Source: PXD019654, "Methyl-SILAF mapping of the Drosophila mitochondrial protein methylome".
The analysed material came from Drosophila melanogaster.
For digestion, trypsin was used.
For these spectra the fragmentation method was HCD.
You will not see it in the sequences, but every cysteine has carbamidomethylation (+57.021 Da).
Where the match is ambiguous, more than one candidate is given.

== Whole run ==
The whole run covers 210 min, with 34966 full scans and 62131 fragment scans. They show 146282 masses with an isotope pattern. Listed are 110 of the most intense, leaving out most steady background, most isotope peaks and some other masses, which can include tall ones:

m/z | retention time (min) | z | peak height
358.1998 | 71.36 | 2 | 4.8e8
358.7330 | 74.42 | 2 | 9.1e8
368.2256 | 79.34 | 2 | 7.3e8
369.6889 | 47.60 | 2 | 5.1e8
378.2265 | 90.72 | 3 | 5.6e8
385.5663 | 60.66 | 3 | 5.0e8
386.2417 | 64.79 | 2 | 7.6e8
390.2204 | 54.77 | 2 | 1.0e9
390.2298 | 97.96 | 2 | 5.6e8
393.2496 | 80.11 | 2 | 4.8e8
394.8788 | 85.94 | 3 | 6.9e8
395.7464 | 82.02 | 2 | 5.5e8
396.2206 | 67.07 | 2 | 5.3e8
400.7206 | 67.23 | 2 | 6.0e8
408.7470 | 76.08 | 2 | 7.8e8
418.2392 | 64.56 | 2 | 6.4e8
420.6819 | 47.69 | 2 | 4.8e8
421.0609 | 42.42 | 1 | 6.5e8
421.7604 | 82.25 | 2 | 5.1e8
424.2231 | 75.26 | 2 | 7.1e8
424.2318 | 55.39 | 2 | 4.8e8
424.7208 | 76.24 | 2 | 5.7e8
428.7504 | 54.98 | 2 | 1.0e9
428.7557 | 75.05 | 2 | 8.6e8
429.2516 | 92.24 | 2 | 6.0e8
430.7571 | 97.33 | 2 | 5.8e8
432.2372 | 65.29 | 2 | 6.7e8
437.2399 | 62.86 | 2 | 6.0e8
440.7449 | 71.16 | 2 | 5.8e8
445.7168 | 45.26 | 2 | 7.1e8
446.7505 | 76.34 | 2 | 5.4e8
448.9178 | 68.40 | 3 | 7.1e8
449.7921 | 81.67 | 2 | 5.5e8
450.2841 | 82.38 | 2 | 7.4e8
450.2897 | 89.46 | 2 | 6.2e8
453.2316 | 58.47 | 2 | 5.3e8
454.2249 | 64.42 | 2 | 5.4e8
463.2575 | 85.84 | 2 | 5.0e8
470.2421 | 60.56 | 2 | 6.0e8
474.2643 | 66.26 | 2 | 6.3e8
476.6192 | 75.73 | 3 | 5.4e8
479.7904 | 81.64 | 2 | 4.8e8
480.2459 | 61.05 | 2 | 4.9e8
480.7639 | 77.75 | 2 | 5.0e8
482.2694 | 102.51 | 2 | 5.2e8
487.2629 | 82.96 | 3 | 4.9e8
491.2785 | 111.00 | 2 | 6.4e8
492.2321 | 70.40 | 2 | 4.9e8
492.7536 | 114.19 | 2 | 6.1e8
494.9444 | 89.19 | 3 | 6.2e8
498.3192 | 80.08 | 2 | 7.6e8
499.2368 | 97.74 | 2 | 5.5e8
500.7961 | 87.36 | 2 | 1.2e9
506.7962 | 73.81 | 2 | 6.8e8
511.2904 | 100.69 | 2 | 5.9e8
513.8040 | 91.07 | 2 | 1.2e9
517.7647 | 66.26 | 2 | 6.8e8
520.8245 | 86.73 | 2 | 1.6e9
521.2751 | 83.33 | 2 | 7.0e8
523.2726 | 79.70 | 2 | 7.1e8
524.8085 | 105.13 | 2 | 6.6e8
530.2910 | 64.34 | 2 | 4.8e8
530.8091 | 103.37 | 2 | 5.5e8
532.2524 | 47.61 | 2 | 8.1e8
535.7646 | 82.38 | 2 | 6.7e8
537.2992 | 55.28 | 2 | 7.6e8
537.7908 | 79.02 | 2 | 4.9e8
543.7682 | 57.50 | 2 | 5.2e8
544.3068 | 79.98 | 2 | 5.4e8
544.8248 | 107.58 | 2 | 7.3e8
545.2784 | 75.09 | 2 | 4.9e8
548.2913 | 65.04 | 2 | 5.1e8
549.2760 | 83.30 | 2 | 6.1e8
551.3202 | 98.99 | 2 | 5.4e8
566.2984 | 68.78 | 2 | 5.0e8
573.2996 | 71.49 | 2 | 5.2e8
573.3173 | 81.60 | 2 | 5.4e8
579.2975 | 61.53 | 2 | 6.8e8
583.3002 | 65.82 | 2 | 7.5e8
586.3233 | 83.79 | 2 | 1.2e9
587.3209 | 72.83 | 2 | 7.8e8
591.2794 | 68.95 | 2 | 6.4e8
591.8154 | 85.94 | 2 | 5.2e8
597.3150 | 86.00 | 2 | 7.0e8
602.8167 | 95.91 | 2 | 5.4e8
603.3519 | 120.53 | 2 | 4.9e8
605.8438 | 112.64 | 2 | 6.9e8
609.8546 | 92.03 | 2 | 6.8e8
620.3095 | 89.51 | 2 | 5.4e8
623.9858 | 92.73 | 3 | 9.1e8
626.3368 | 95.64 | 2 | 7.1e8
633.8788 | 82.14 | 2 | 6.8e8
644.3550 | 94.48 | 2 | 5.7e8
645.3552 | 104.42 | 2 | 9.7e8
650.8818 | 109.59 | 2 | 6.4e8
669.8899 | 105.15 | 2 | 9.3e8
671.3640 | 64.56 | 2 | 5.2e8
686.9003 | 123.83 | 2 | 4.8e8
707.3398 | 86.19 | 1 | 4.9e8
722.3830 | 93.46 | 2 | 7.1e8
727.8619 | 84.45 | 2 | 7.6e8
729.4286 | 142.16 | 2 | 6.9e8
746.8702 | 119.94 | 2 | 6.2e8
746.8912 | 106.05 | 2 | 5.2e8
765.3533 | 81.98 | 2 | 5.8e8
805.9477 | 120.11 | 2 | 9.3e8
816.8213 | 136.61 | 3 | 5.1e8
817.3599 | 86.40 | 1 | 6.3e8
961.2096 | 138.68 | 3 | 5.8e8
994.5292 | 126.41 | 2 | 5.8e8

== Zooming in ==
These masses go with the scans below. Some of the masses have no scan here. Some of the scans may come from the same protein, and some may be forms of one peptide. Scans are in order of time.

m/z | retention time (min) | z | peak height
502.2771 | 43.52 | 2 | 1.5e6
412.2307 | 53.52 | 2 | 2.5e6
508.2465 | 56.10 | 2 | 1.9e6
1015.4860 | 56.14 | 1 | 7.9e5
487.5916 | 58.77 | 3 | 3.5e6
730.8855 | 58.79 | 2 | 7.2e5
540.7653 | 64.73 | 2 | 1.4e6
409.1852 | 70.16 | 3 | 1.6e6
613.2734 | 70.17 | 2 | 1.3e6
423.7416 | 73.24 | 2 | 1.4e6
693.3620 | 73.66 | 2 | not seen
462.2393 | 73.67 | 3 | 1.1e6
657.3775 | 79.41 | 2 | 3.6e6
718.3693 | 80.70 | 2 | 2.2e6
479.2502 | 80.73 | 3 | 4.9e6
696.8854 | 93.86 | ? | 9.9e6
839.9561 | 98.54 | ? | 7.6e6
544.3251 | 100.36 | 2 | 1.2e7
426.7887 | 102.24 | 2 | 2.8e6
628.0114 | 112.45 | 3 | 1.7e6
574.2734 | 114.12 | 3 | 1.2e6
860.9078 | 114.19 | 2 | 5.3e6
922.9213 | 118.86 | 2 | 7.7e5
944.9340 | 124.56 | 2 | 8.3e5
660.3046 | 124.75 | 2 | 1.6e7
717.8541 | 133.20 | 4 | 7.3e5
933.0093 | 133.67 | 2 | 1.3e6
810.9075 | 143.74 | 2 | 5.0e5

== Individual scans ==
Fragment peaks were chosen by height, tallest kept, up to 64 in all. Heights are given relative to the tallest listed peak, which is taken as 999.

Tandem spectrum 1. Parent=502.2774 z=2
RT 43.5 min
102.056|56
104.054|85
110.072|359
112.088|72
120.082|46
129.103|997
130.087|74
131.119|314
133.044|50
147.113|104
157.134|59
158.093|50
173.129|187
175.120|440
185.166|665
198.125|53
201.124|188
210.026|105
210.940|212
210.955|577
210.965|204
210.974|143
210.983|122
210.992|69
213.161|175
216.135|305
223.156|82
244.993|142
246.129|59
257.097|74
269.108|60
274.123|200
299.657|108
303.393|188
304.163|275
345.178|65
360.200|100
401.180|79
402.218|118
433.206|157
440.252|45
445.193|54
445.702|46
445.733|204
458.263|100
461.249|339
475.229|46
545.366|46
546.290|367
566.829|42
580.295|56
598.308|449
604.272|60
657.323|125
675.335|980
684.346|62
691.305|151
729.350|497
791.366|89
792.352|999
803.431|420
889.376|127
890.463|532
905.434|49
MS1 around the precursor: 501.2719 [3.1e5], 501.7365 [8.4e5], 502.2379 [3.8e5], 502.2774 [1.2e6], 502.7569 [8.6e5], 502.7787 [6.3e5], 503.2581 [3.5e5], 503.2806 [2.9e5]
Ranked matches:
1. ISKEIEER (confidence 0.99)
Source protein: BcDNA.GH02220 (OXA1L, Q9Y171)
Marked peaks: immonium E 102.056 | immonium R-NH3 112.088 | y1-NH3 158.093 | a2 173.129 | y1 175.120 | b2 201.124 | y2 304.163 | internal SKE 345.178 | y6++ 402.218 | y3 433.206 | b4-H2O 440.252 | y7++ 445.733 | b4 458.263 | y4 546.290 | y5-H2O 657.323 | y5 675.335 | y6 803.431 | y7 890.463

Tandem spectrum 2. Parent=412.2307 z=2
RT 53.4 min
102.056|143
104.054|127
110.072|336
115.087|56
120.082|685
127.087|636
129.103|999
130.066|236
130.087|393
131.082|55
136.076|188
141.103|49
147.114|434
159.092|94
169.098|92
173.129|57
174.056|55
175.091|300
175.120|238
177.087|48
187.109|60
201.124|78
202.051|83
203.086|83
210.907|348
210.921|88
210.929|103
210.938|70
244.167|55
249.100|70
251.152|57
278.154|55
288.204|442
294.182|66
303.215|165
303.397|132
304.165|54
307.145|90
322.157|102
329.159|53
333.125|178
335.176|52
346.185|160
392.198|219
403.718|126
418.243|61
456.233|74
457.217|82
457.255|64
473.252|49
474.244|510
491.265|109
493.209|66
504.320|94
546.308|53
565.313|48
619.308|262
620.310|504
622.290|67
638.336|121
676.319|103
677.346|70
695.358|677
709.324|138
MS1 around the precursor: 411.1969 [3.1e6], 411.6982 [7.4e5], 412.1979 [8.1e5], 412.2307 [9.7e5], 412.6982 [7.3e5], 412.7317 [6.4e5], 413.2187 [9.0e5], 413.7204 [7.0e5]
Ranked matches:
1. KGFVGGMK (confidence 0.99)
Source protein: BcDNA.GH02220 (OXA1L, Q9Y171)
Marked peaks: immonium M 104.054 | immonium F 120.082 | y1-H2O 129.103 | y1-NH3 130.087 | y1 147.114 | b2-NH3 169.098 | y2 278.154 | internal GFV 304.165 | y3 335.176 | y4 392.198 | precursor-NH3++ 403.718 | y5-NH3 474.244 | y5 491.265 | b6 546.308 | y6 638.336 | b7 677.346 | y7 695.358

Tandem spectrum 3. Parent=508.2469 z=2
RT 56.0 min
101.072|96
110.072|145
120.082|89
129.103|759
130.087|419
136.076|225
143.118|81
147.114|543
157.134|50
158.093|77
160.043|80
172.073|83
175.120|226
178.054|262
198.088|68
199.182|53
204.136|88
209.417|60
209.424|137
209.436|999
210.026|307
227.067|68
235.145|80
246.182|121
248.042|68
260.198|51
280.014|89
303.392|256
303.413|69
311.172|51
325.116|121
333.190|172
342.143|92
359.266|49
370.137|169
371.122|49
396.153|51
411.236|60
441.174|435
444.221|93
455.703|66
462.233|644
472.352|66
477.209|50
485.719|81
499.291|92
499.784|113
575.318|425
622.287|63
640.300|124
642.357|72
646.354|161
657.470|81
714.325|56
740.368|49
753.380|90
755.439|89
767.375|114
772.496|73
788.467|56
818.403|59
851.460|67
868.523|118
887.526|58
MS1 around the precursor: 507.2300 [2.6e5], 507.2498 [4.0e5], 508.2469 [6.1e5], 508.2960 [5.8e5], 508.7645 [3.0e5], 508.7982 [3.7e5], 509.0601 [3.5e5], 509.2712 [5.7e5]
Ranked matches:
1. (-17.03)-QSGNAIESAR (confidence 0.99)
Source protein: BcDNA.GH02220 (OXA1L, Q9Y171)
Marked peaks: immonium Q 101.072 | y1-NH3 158.093 | y1 175.120 | y3 333.190 | a4 342.143 | b4 370.137 | b5 441.174 | y4-H2O 444.221 | y4 462.233 | y5 575.318 | y6 646.354

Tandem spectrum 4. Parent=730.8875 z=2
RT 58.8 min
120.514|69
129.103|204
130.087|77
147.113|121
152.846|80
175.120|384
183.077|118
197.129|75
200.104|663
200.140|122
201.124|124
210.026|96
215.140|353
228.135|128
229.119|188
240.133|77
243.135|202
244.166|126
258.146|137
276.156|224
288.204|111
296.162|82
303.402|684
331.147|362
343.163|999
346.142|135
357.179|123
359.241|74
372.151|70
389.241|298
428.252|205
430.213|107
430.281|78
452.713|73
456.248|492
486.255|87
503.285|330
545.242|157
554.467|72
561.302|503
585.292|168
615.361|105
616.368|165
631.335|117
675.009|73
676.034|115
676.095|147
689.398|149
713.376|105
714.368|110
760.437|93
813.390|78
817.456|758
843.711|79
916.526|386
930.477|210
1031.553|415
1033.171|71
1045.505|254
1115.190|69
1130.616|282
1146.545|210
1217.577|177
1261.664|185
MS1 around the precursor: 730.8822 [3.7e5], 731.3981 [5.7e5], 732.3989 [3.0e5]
Ranked matches:
1. AQMVDVGAKPSTTR (confidence 0.90)
Source protein: Molybdenum cofactor biosynthesis protein 1 (Mocs1, Q8IQF1)
Marked peaks: y1 175.120 | b2-NH3 183.077 | b2 200.104 | internal VGA 228.135 | b3 331.147 | internal DVGA 343.163 | internal MVD 346.142 | b4 430.213 | b5 545.242 | y5 561.302 | y12++ 631.335 | y6 689.398 | y7 760.437 | y8 817.456 | y9 916.526 | y10 1031.553 | y11 1130.616 | y12 1261.664
Probably mixed in: EIATDSNNNAAAIR, charge 2, m/z 730.36; its peaks: b2 243.135 | y2 288.204 | y3 359.241 | y4 430.281 | y6 615.361 | y9 930.477 | y10 1045.505

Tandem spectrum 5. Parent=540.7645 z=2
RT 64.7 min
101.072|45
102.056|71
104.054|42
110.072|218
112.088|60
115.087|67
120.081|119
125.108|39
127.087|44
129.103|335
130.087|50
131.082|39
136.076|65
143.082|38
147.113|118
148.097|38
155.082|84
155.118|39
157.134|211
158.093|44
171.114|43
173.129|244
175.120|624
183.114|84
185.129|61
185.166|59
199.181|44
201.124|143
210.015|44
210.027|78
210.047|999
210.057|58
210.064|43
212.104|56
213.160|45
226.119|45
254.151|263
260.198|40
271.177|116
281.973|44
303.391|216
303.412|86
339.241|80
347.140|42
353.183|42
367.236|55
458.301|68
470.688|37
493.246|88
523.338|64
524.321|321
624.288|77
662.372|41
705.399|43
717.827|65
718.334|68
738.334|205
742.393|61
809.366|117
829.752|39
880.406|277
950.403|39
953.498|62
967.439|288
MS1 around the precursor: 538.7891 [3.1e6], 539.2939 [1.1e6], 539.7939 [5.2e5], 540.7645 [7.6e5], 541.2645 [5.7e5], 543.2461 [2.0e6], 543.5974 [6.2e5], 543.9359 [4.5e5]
Ranked matches:
1. LSAANMNTMK (confidence 0.99)
Source protein: BcDNA.GH02220 (OXA1L, Q9Y171)
Marked peaks: immonium M 104.054 | y1-H2O 129.103 | y1-NH3 130.087 | y1 147.113 | a2 173.129 | b2-H2O 183.114 | b2 201.124 | b3-H2O 254.151 | internal MNT 347.140 | y4 493.246 | y5 624.288 | y6 738.334 | y7 809.366 | y8 880.406 | y9-NH3 950.403 | y9 967.439

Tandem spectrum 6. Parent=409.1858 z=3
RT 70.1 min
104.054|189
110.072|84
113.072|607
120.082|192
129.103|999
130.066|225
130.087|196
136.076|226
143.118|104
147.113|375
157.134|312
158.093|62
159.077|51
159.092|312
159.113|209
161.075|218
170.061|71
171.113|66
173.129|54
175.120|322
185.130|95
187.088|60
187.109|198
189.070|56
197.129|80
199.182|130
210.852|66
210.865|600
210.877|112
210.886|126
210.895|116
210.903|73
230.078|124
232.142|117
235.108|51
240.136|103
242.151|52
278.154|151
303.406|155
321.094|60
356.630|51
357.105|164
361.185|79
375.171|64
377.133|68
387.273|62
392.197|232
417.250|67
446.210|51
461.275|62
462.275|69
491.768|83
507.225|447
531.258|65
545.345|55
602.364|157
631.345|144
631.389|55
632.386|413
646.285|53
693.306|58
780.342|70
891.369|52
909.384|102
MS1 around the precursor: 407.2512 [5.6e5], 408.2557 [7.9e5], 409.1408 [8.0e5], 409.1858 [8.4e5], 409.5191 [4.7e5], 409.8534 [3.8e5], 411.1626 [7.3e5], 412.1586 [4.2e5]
Ranked matches:
1. GMKESWDNMK (confidence 0.99)
Source protein: BcDNA.GH02220 (OXA1L, Q9Y171)
Marked peaks: immonium M 104.054 | y1-H2O 129.103 | y1-NH3 130.087 | y1 147.113 | immonium W 159.092 | a2 161.075 | b2 189.070 | y2 278.154 | y3-NH3 375.171 | y3 392.197 | b4 446.210 | y4 507.225 | internal KESW 531.258 | y5 693.306 | y6 780.342 | y7-H2O 891.369 | y7 909.384

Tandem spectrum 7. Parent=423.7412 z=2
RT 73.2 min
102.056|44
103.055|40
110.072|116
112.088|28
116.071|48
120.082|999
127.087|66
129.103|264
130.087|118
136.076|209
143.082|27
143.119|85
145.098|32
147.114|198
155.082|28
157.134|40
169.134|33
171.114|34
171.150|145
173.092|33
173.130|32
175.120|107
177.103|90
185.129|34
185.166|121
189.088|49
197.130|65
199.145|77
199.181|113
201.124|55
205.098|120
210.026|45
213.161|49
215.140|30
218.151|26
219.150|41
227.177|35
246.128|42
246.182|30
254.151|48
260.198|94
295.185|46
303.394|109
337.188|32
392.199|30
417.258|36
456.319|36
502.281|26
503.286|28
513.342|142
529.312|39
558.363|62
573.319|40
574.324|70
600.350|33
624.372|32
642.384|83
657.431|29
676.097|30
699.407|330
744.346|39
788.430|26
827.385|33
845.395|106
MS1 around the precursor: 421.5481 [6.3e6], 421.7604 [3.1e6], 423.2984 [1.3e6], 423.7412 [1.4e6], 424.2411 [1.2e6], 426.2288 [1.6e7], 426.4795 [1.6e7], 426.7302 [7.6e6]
Ranked matches:
1. FGEGPVLK (confidence 0.99)
Source protein: Acetyl-coenzyme A synthetase (AcCoAS, Q9VP61)
Marked peaks: immonium E 102.056 | immonium F 120.082 | internal GP-CO 127.087 | y1-H2O 129.103 | y1-NH3 130.087 | y1 147.114 | internal GP 155.082 | internal PV-CO 169.134 | a2 177.103 | internal VL-CO 185.166 | internal PV 197.130 | b2 205.098 | internal VL 213.161 | internal GPV 254.151 | y2 260.198 | y4 456.319 | y5 513.342 | y6-H2O 624.372 | y6 642.384 | y7 699.407

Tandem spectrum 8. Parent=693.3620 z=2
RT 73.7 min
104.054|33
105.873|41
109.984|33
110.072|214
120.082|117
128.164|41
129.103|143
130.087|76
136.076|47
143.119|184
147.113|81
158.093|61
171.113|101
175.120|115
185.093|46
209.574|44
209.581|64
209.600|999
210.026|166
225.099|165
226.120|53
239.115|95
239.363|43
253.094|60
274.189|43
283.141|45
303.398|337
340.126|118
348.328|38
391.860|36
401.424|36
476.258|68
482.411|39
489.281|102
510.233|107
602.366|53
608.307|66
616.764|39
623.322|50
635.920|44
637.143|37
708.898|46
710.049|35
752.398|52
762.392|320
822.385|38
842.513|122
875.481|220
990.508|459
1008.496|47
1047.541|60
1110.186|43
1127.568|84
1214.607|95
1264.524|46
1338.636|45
Ranked matches:
1. AVSHDICITNVR with an M+1 precursor (confidence 0.99)
Source protein: Molybdenum cofactor biosynthesis protein 1 (Mocs1, Q8IQF1)
Marked peaks: immonium H 110.072 | a2 143.119 | y1-NH3 158.093 | b2 171.113 | y1 175.120 | y2 274.189 | internal SHD 340.126 | y4 489.281 | b5 510.233 | y5 602.366 | b6 623.322 | y6 762.392 | y7 875.481 | y8 990.508 | y9 1127.568 | y10 1214.607

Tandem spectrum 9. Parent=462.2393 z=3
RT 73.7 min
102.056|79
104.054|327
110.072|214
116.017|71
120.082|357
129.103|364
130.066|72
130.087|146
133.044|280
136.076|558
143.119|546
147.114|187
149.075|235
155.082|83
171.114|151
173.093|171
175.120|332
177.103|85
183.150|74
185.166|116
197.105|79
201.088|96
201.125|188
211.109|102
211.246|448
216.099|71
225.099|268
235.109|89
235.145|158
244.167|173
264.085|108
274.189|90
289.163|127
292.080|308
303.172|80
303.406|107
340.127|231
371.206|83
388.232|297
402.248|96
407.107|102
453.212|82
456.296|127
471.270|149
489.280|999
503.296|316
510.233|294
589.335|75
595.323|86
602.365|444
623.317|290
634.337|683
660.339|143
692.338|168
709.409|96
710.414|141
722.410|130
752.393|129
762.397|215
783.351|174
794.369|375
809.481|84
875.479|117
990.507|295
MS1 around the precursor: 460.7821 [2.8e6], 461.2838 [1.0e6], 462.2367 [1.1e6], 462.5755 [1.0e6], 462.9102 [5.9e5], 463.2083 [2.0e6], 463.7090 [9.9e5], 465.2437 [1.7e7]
Ranked matches:
1. AVSHDICITNVR (confidence 0.99)
Source protein: Molybdenum cofactor biosynthesis protein 1 (Mocs1, Q8IQF1)
Marked peaks: immonium H 110.072 | immonium C(cam) 133.044 | a2 143.119 | b2 171.114 | y1 175.120 | y2 274.189 | internal SHD 340.127 | y3-NH3 371.206 | y3 388.232 | internal SHDI 453.212 | y4-H2O 471.270 | y4 489.280 | b5 510.233 | a6 595.323 | y5 602.365 | b6 623.317 | y6 762.397 | b7 783.351 | y7 875.479 | y8 990.507
Probably mixed in: MCMTLGGR, charge 2, m/z 463.21; its peaks: y3 289.163 | b2 292.080 | y4 402.248 | y5 503.296 | y6 634.337 | y7 794.369

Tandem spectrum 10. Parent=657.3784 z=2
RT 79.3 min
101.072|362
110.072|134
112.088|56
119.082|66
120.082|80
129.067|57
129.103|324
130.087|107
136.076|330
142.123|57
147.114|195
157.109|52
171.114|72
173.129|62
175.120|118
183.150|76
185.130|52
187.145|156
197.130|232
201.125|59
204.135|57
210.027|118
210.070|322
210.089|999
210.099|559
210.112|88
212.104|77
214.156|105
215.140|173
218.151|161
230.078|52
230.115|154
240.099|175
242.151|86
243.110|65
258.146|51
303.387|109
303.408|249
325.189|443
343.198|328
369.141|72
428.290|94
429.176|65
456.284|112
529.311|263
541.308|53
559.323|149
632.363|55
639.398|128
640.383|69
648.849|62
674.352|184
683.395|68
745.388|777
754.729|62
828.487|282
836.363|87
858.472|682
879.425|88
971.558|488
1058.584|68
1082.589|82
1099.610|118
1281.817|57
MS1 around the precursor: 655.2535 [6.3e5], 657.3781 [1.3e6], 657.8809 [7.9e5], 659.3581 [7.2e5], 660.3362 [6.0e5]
Ranked matches:
1. LTQLIADNQVAK (confidence 0.99)
Source protein: Molybdenum cofactor biosynthesis protein 1 (Mocs1, Q8IQF1)
Marked peaks: immonium Q 101.072 | y1-H2O 129.103 | y1-NH3 130.087 | y1 147.114 | internal VA 171.114 | internal IA 185.130 | a2 187.145 | b2-H2O 197.130 | y2-NH3 201.125 | internal TQ-H2O 212.104 | internal QL-CO 214.156 | b2 215.140 | y2 218.151 | internal DN 230.078 | internal TQ 230.115 | internal QL 242.151 | internal NQ 243.110 | b3-H2O 325.189 | b3 343.198 | a4 428.290 | internal ADNQ 429.176 | b4 456.284 | y10-H2O++ 541.308 | y5 559.323 | y6 674.352 | y7 745.388 | y8 858.472 | y9 971.558 | y10-NH3 1082.589 | y10 1099.610

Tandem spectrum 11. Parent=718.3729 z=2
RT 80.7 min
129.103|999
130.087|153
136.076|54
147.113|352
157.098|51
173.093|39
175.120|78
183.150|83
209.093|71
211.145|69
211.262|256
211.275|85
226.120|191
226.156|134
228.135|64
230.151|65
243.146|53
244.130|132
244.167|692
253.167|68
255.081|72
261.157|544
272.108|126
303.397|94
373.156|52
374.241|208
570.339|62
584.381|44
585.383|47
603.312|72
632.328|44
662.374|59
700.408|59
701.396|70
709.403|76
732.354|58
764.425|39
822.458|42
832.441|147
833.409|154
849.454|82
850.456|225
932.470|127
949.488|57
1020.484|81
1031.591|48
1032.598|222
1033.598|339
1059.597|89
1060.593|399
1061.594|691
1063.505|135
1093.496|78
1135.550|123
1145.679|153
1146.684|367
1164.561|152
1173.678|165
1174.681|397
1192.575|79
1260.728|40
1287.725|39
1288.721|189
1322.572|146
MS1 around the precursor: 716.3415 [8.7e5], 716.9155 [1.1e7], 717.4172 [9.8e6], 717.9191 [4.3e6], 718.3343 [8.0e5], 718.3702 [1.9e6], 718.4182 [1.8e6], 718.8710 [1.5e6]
Ranked matches:
1. ATKGEEFMQAVPK (confidence 0.99)
Source protein: BcDNA.GH02220 (OXA1L, Q9Y171)
Marked peaks: y1-H2O 129.103 | y1-NH3 130.087 | y1 147.113 | b2 173.093 | y2-H2O 226.156 | y2 244.167 | y11++ 632.328 | y8 949.488 | b10 1093.496 | y10 1135.550 | b11 1192.575

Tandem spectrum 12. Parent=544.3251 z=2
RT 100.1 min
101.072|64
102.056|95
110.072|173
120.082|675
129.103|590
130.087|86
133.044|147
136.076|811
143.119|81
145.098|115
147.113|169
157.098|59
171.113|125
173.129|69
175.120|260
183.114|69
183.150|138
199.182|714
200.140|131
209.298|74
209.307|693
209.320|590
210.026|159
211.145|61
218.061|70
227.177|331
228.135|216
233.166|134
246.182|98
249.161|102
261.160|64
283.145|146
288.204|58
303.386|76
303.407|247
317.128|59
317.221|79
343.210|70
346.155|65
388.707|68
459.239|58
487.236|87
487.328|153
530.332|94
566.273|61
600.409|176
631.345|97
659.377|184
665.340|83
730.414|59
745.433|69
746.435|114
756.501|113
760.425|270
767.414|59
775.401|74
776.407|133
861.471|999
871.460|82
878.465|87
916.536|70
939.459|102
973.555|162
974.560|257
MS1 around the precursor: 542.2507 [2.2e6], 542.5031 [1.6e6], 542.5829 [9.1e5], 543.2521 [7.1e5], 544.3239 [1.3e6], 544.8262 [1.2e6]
Ranked matches:
1. LLTTEEILR (confidence 0.99)
Source protein: Molybdenum cofactor biosynthesis protein 1 (Mocs1, Q8IQF1)
Marked peaks: immonium E 102.056 | y1 175.120 | a2 199.182 | b2 227.177 | y2 288.204 | y4 530.332 | y5 659.377 | y6 760.425 | y7 861.471 | y8 974.560

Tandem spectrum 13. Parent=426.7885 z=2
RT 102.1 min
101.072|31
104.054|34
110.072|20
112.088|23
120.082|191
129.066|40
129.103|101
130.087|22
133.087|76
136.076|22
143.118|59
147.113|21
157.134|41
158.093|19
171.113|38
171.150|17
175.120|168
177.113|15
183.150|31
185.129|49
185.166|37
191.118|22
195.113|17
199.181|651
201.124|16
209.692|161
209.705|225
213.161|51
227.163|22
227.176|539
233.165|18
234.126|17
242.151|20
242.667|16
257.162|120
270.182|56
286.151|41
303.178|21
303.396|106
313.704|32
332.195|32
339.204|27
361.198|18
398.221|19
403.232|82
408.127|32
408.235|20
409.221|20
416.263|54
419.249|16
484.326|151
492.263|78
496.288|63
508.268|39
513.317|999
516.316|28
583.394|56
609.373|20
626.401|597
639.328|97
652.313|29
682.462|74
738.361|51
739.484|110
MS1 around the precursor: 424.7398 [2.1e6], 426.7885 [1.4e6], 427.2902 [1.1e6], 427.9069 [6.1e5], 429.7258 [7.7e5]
Ranked matches:
1. LLLPLQR (confidence 0.99)
Source protein: Molybdenum cofactor biosynthesis protein 1 (Mocs1, Q8IQF1)
Marked peaks: immonium Q 101.072 | immonium R-NH3 112.088 | y1-NH3 158.093 | y1 175.120 | a2 199.181 | b2 227.176 | internal LQ 242.151 | y4++ 257.162 | y2-NH3 286.151 | y2 303.178 | y5++ 313.704 | internal PLQ 339.204 | y3 416.263 | y4-NH3 496.288 | y4 513.317 | y5-NH3 609.373 | y5 626.401 | y6 739.484

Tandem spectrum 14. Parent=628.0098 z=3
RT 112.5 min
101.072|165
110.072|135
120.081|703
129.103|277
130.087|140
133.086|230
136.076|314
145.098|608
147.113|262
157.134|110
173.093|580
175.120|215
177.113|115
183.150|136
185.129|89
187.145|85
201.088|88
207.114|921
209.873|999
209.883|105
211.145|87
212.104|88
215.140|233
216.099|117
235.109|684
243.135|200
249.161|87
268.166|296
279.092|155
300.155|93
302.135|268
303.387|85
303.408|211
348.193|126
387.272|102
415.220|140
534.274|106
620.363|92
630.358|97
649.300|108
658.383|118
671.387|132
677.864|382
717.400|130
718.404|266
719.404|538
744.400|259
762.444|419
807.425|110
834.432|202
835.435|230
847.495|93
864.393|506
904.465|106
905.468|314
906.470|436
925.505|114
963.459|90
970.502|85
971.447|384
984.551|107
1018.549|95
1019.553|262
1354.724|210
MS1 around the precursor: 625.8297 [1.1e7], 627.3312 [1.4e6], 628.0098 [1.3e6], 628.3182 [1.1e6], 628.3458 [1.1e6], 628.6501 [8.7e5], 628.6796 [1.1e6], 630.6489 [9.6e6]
Ranked matches:
1. TAELIPLCHNISLSSVK (confidence 0.99)
Source protein: Molybdenum cofactor biosynthesis protein 1 (Mocs1, Q8IQF1)
Marked peaks: immonium H 110.072 | y1-H2O 129.103 | y1-NH3 130.087 | a2 145.098 | y1 147.113 | b2 173.093 | b3 302.135 | b4 415.220 | y6 620.363 | y12++ 677.864 | y8 847.495 | y9 984.551 | y12 1354.724

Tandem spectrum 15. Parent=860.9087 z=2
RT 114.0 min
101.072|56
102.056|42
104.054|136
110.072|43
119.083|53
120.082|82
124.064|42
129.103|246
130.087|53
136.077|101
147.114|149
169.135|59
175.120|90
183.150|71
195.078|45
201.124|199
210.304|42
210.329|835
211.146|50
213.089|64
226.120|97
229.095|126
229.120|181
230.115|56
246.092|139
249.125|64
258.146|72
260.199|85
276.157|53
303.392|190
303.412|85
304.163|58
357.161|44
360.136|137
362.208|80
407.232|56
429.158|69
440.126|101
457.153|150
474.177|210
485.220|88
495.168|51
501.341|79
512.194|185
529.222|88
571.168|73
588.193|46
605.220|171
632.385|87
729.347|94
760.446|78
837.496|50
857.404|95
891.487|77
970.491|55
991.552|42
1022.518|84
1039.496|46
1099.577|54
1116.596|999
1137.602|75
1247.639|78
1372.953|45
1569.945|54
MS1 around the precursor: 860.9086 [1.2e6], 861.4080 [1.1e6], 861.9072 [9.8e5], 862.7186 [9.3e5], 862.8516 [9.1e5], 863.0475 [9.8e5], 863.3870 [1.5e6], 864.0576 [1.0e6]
Ranked matches:
1. MNNNMPQMQMLQLK (confidence 0.99)
Source protein: BcDNA.GH02220 (OXA1L, Q9Y171)
Marked peaks: immonium Q 101.072 | immonium M 104.054 | y1-H2O 129.103 | y1-NH3 130.087 | y1 147.114 | b2 246.092 | y2 260.199 | internal MPQ 357.161 | b3 360.136 | b4-NH3 457.153 | b4 474.177 | internal PQMQ 485.220 | y4 501.341 | b5-NH3 588.193 | b5 605.220 | y5 632.385 | internal PQMQML 729.347 | y6 760.446 | y7 891.487 | y9-NH3 1099.577 | y9 1116.596 | y10 1247.639

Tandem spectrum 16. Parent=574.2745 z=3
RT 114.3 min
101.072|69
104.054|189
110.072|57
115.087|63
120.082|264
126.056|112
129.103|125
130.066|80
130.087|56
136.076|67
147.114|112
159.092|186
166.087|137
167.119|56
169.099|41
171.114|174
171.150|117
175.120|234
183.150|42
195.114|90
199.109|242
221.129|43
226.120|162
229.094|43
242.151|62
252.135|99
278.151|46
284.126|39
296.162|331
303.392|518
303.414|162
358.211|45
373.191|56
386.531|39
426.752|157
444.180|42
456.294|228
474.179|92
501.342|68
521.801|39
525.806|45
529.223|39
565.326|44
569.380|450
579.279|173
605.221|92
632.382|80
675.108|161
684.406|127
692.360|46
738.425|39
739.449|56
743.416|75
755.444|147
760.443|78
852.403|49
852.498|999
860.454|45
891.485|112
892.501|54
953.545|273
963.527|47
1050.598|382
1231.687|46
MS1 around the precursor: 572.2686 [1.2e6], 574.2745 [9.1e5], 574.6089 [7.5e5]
Same neutral mass as scan 15, at another charge and at about the same time. Shared peaks include that scan's b4, b5, y1, y4, y5, y6 and y7.
Ranked matches:
1. MNNNMPQMQMLQLK (confidence 0.90)
Source protein: BcDNA.GH02220 (OXA1L, Q9Y171)
Marked peaks: immonium Q 101.072 | immonium M 104.054 | y1-H2O 129.103 | y1-NH3 130.087 | y1 147.114 | b4 474.179 | y4 501.342 | b5 605.221 | y5 632.382 | y6-NH3 743.416 | y6 760.443 | y7 891.485

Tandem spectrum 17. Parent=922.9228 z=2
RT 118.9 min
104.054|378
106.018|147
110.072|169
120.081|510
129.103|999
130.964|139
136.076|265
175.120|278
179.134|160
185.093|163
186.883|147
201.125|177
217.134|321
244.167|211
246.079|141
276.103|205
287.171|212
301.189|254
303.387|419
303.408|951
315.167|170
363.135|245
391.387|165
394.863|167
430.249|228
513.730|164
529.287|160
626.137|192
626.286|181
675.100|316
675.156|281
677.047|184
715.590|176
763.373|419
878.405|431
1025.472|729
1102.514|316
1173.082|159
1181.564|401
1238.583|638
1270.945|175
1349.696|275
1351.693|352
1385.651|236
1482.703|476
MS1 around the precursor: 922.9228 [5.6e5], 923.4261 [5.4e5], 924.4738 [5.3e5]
Ranked matches:
1. SGMSPFGGVFDGNYQGPK (confidence 0.99)
Source protein: Uncharacterized protein, isoform C (Dmel\CG4230, M9PB41)
Marked peaks: immonium M 104.054 | immonium F 120.081 | y1-H2O 129.103 | immonium Y 136.076 | internal SP 185.093 | y2 244.167 | b3 276.103 | y3 301.189 | b4 363.135 | y7 763.373 | y8 878.405 | y9 1025.472 | y11 1181.564 | y12 1238.583 | y13 1385.651 | y14 1482.703

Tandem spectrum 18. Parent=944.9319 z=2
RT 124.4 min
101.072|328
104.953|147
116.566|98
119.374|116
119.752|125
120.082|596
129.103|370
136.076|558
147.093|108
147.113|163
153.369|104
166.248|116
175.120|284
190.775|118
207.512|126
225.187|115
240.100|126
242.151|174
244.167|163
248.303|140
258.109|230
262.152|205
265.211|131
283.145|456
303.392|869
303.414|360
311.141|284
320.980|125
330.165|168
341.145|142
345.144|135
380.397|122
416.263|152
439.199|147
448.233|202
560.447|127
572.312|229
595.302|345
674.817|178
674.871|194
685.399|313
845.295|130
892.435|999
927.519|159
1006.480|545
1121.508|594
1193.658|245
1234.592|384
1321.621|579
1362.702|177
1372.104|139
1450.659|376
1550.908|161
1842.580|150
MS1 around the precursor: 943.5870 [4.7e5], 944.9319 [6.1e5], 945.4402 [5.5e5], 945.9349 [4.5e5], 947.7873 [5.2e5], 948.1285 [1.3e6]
Ranked matches:
1. FYQESLDNPAEFWSR (confidence 0.99)
Source protein: Acetyl-coenzyme A synthetase (AcCoAS, Q9VP61)
Marked peaks: immonium Q 101.072 | immonium F 120.082 | immonium Y 136.076 | y1 175.120 | internal QE-H2O 240.100 | internal QE 258.109 | y2 262.152 | a2 283.145 | b2 311.141 | internal ESL 330.165 | internal QES 345.144 | b3 439.199 | y3 448.233 | y4 595.302 | y7 892.435 | y8 1006.480 | y9 1121.508 | y10 1234.592 | y11 1321.621 | y12 1450.659

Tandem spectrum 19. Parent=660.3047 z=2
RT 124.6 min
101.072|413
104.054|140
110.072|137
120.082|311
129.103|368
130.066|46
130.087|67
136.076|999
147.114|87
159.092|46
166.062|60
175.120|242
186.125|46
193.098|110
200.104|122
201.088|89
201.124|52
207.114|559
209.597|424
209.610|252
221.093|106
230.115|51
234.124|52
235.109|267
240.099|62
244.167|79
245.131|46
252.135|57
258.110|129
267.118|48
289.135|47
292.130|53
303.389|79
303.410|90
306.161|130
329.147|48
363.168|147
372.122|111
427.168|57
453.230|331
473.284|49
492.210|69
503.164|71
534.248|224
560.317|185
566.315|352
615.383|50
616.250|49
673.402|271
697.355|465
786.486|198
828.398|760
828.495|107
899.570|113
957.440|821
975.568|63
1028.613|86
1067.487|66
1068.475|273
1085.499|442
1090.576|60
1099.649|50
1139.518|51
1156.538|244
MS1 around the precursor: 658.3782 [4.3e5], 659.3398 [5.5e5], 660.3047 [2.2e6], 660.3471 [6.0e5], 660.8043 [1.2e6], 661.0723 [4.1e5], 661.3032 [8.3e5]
Ranked matches:
1. YAQEMMLFMR (confidence 0.99)
Source protein: BcDNA.GH02220 (OXA1L, Q9Y171)
Marked peaks: immonium Q 101.072 | immonium M 104.054 | immonium F 120.082 | immonium Y 136.076 | y1 175.120 | internal AQ 200.104 | a2 207.114 | internal QE-CO 230.115 | b2 235.109 | internal QE-H2O 240.099 | internal ML 245.131 | internal QE 258.110 | y2-NH3 289.135 | y2 306.161 | internal AQE 329.147 | b3 363.168 | y3 453.230 | b4 492.210 | y8-H2O++ 534.248 | y4 566.315 | y5 697.355 | y6 828.398 | y7 957.440 | y8-H2O 1067.487 | y8-NH3 1068.475 | y8 1085.499 | y9-NH3 1139.518 | y9 1156.538

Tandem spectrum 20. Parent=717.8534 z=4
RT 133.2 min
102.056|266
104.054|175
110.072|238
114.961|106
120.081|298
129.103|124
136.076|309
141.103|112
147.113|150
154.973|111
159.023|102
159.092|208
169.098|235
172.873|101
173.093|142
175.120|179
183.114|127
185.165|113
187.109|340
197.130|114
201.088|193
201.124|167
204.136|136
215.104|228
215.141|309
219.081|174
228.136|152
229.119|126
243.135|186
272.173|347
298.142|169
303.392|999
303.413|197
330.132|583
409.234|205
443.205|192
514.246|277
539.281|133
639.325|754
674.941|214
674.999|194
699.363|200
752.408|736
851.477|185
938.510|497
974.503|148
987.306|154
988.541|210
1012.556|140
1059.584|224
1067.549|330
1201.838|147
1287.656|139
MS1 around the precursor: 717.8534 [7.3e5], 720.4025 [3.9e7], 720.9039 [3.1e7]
Ranked matches:
1. VDDMLNVSGHLMSTAEVESVLTEHPR with an M+2 precursor (confidence 0.85)
Source protein: Acetyl-coenzyme A synthetase (AcCoAS, Q9VP61)
Marked peaks: immonium E 102.056 | immonium M 104.054 | immonium H 110.072 | y1 175.120 | a2 187.109 | b2 215.104 | y2 272.173 | b3 330.132 | y3 409.234 | y5 639.325 | y6 752.408 | y7 851.477 | y8 938.510 | y9 1067.549

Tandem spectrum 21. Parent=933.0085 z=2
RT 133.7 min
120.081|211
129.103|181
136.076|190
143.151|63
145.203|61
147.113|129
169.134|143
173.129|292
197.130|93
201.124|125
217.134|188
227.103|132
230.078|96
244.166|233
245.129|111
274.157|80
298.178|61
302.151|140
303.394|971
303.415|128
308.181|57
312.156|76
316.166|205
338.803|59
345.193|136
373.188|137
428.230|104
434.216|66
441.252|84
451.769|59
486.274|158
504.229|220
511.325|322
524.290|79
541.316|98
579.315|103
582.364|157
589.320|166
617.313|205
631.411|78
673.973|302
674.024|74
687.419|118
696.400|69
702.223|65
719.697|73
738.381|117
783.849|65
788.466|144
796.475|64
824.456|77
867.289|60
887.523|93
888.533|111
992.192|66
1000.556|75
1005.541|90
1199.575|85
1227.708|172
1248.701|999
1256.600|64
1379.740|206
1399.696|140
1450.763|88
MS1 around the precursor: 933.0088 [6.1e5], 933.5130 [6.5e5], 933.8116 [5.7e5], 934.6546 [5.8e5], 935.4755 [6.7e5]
Ranked matches:
1. IGPFAMPDVIQNAPGLPK (confidence 0.99)
Source protein: Acetyl-coenzyme A synthetase (AcCoAS, Q9VP61)
Marked peaks: immonium F 120.081 | y1-H2O 129.103 | y1 147.113 | y2 244.166 | internal GPF 302.151 | internal PDV 312.156 | internal PFA 316.166 | internal GPFA 373.188 | b5 486.274 | y5 511.325 | y6 582.364 | a6 589.320 | b6 617.313 | y7 696.400 | y12 1248.701 | y13 1379.740

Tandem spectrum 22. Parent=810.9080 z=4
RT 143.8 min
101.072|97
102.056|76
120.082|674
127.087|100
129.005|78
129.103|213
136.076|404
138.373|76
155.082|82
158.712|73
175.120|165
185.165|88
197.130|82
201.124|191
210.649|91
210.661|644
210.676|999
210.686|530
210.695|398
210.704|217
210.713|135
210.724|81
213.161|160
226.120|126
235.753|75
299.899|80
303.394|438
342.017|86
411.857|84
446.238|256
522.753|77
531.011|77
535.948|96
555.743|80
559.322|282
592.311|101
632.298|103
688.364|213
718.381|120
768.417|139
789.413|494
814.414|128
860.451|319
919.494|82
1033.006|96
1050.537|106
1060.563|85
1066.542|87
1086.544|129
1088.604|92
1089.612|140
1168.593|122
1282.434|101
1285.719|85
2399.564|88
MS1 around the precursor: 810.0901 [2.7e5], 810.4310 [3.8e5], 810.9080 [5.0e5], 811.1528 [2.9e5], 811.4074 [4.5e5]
Ranked matches: no reliable match

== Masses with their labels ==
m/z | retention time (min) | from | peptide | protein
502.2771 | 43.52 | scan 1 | ISKEIEER | OXA1L
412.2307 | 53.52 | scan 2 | KGFVGGMK | OXA1L
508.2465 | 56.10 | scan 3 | (-17.03)-QSGNAIESAR | OXA1L
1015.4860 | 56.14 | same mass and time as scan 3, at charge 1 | (-17.03)-QSGNAIESAR | OXA1L
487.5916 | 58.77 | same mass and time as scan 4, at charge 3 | AQMVDVGAKPSTTR | Mocs1
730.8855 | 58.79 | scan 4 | AQMVDVGAKPSTTR | Mocs1
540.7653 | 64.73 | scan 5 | LSAANMNTMK | OXA1L
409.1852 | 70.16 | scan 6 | GMKESWDNMK | OXA1L
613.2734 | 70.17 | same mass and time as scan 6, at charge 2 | GMKESWDNMK | OXA1L
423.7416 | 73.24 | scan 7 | FGEGPVLK | AcCoAS
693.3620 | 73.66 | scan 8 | AVSHDICITNVR with an M+1 precursor | Mocs1
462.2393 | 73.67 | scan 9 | AVSHDICITNVR | Mocs1
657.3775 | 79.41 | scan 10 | LTQLIADNQVAK | Mocs1
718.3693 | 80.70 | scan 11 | ATKGEEFMQAVPK | OXA1L
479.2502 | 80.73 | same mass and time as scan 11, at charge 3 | ATKGEEFMQAVPK | OXA1L
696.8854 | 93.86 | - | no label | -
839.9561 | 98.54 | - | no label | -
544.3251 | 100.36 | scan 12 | LLTTEEILR | Mocs1
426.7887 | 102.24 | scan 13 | LLLPLQR | Mocs1
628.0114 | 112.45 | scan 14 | TAELIPLCHNISLSSVK | Mocs1
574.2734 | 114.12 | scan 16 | MNNNMPQMQMLQLK | OXA1L
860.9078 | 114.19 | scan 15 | MNNNMPQMQMLQLK | OXA1L
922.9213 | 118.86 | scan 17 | SGMSPFGGVFDGNYQGPK | Uncharacterized protein, isoform C (M9PB41)
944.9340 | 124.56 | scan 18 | FYQESLDNPAEFWSR | AcCoAS
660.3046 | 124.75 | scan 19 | YAQEMMLFMR | OXA1L
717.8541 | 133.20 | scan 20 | VDDMLNVSGHLMSTAEVESVLTEHPR with an M+2 precursor | AcCoAS
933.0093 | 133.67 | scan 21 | IGPFAMPDVIQNAPGLPK | AcCoAS
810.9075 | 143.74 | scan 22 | no label | -

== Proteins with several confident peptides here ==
- Scans 1, 2, 3, 5, 6, 11, 15, 16 and 19: 8 peptides of BcDNA.GH02220 (OXA1L, Q9Y171). These scans cover residues 76-88, 181-194, 200-219, 298-307 and 372-394 of its 441 residues.
- Scans 4, 8, 9, 10, 12, 13 and 14: 6 peptides of Molybdenum cofactor biosynthesis protein 1 (Mocs1, Q8IQF1). These scans cover residues 101-109, 163-169, 410-423, 437-448, 466-482 and 529-540 of its 565 residues.
- Scans 7, 18, 20 and 21: 4 peptides of Acetyl-coenzyme A synthetase (AcCoAS, Q9VP61). These scans cover residues 29-43, 388-395, 537-562 and 608-625 of its 670 residues.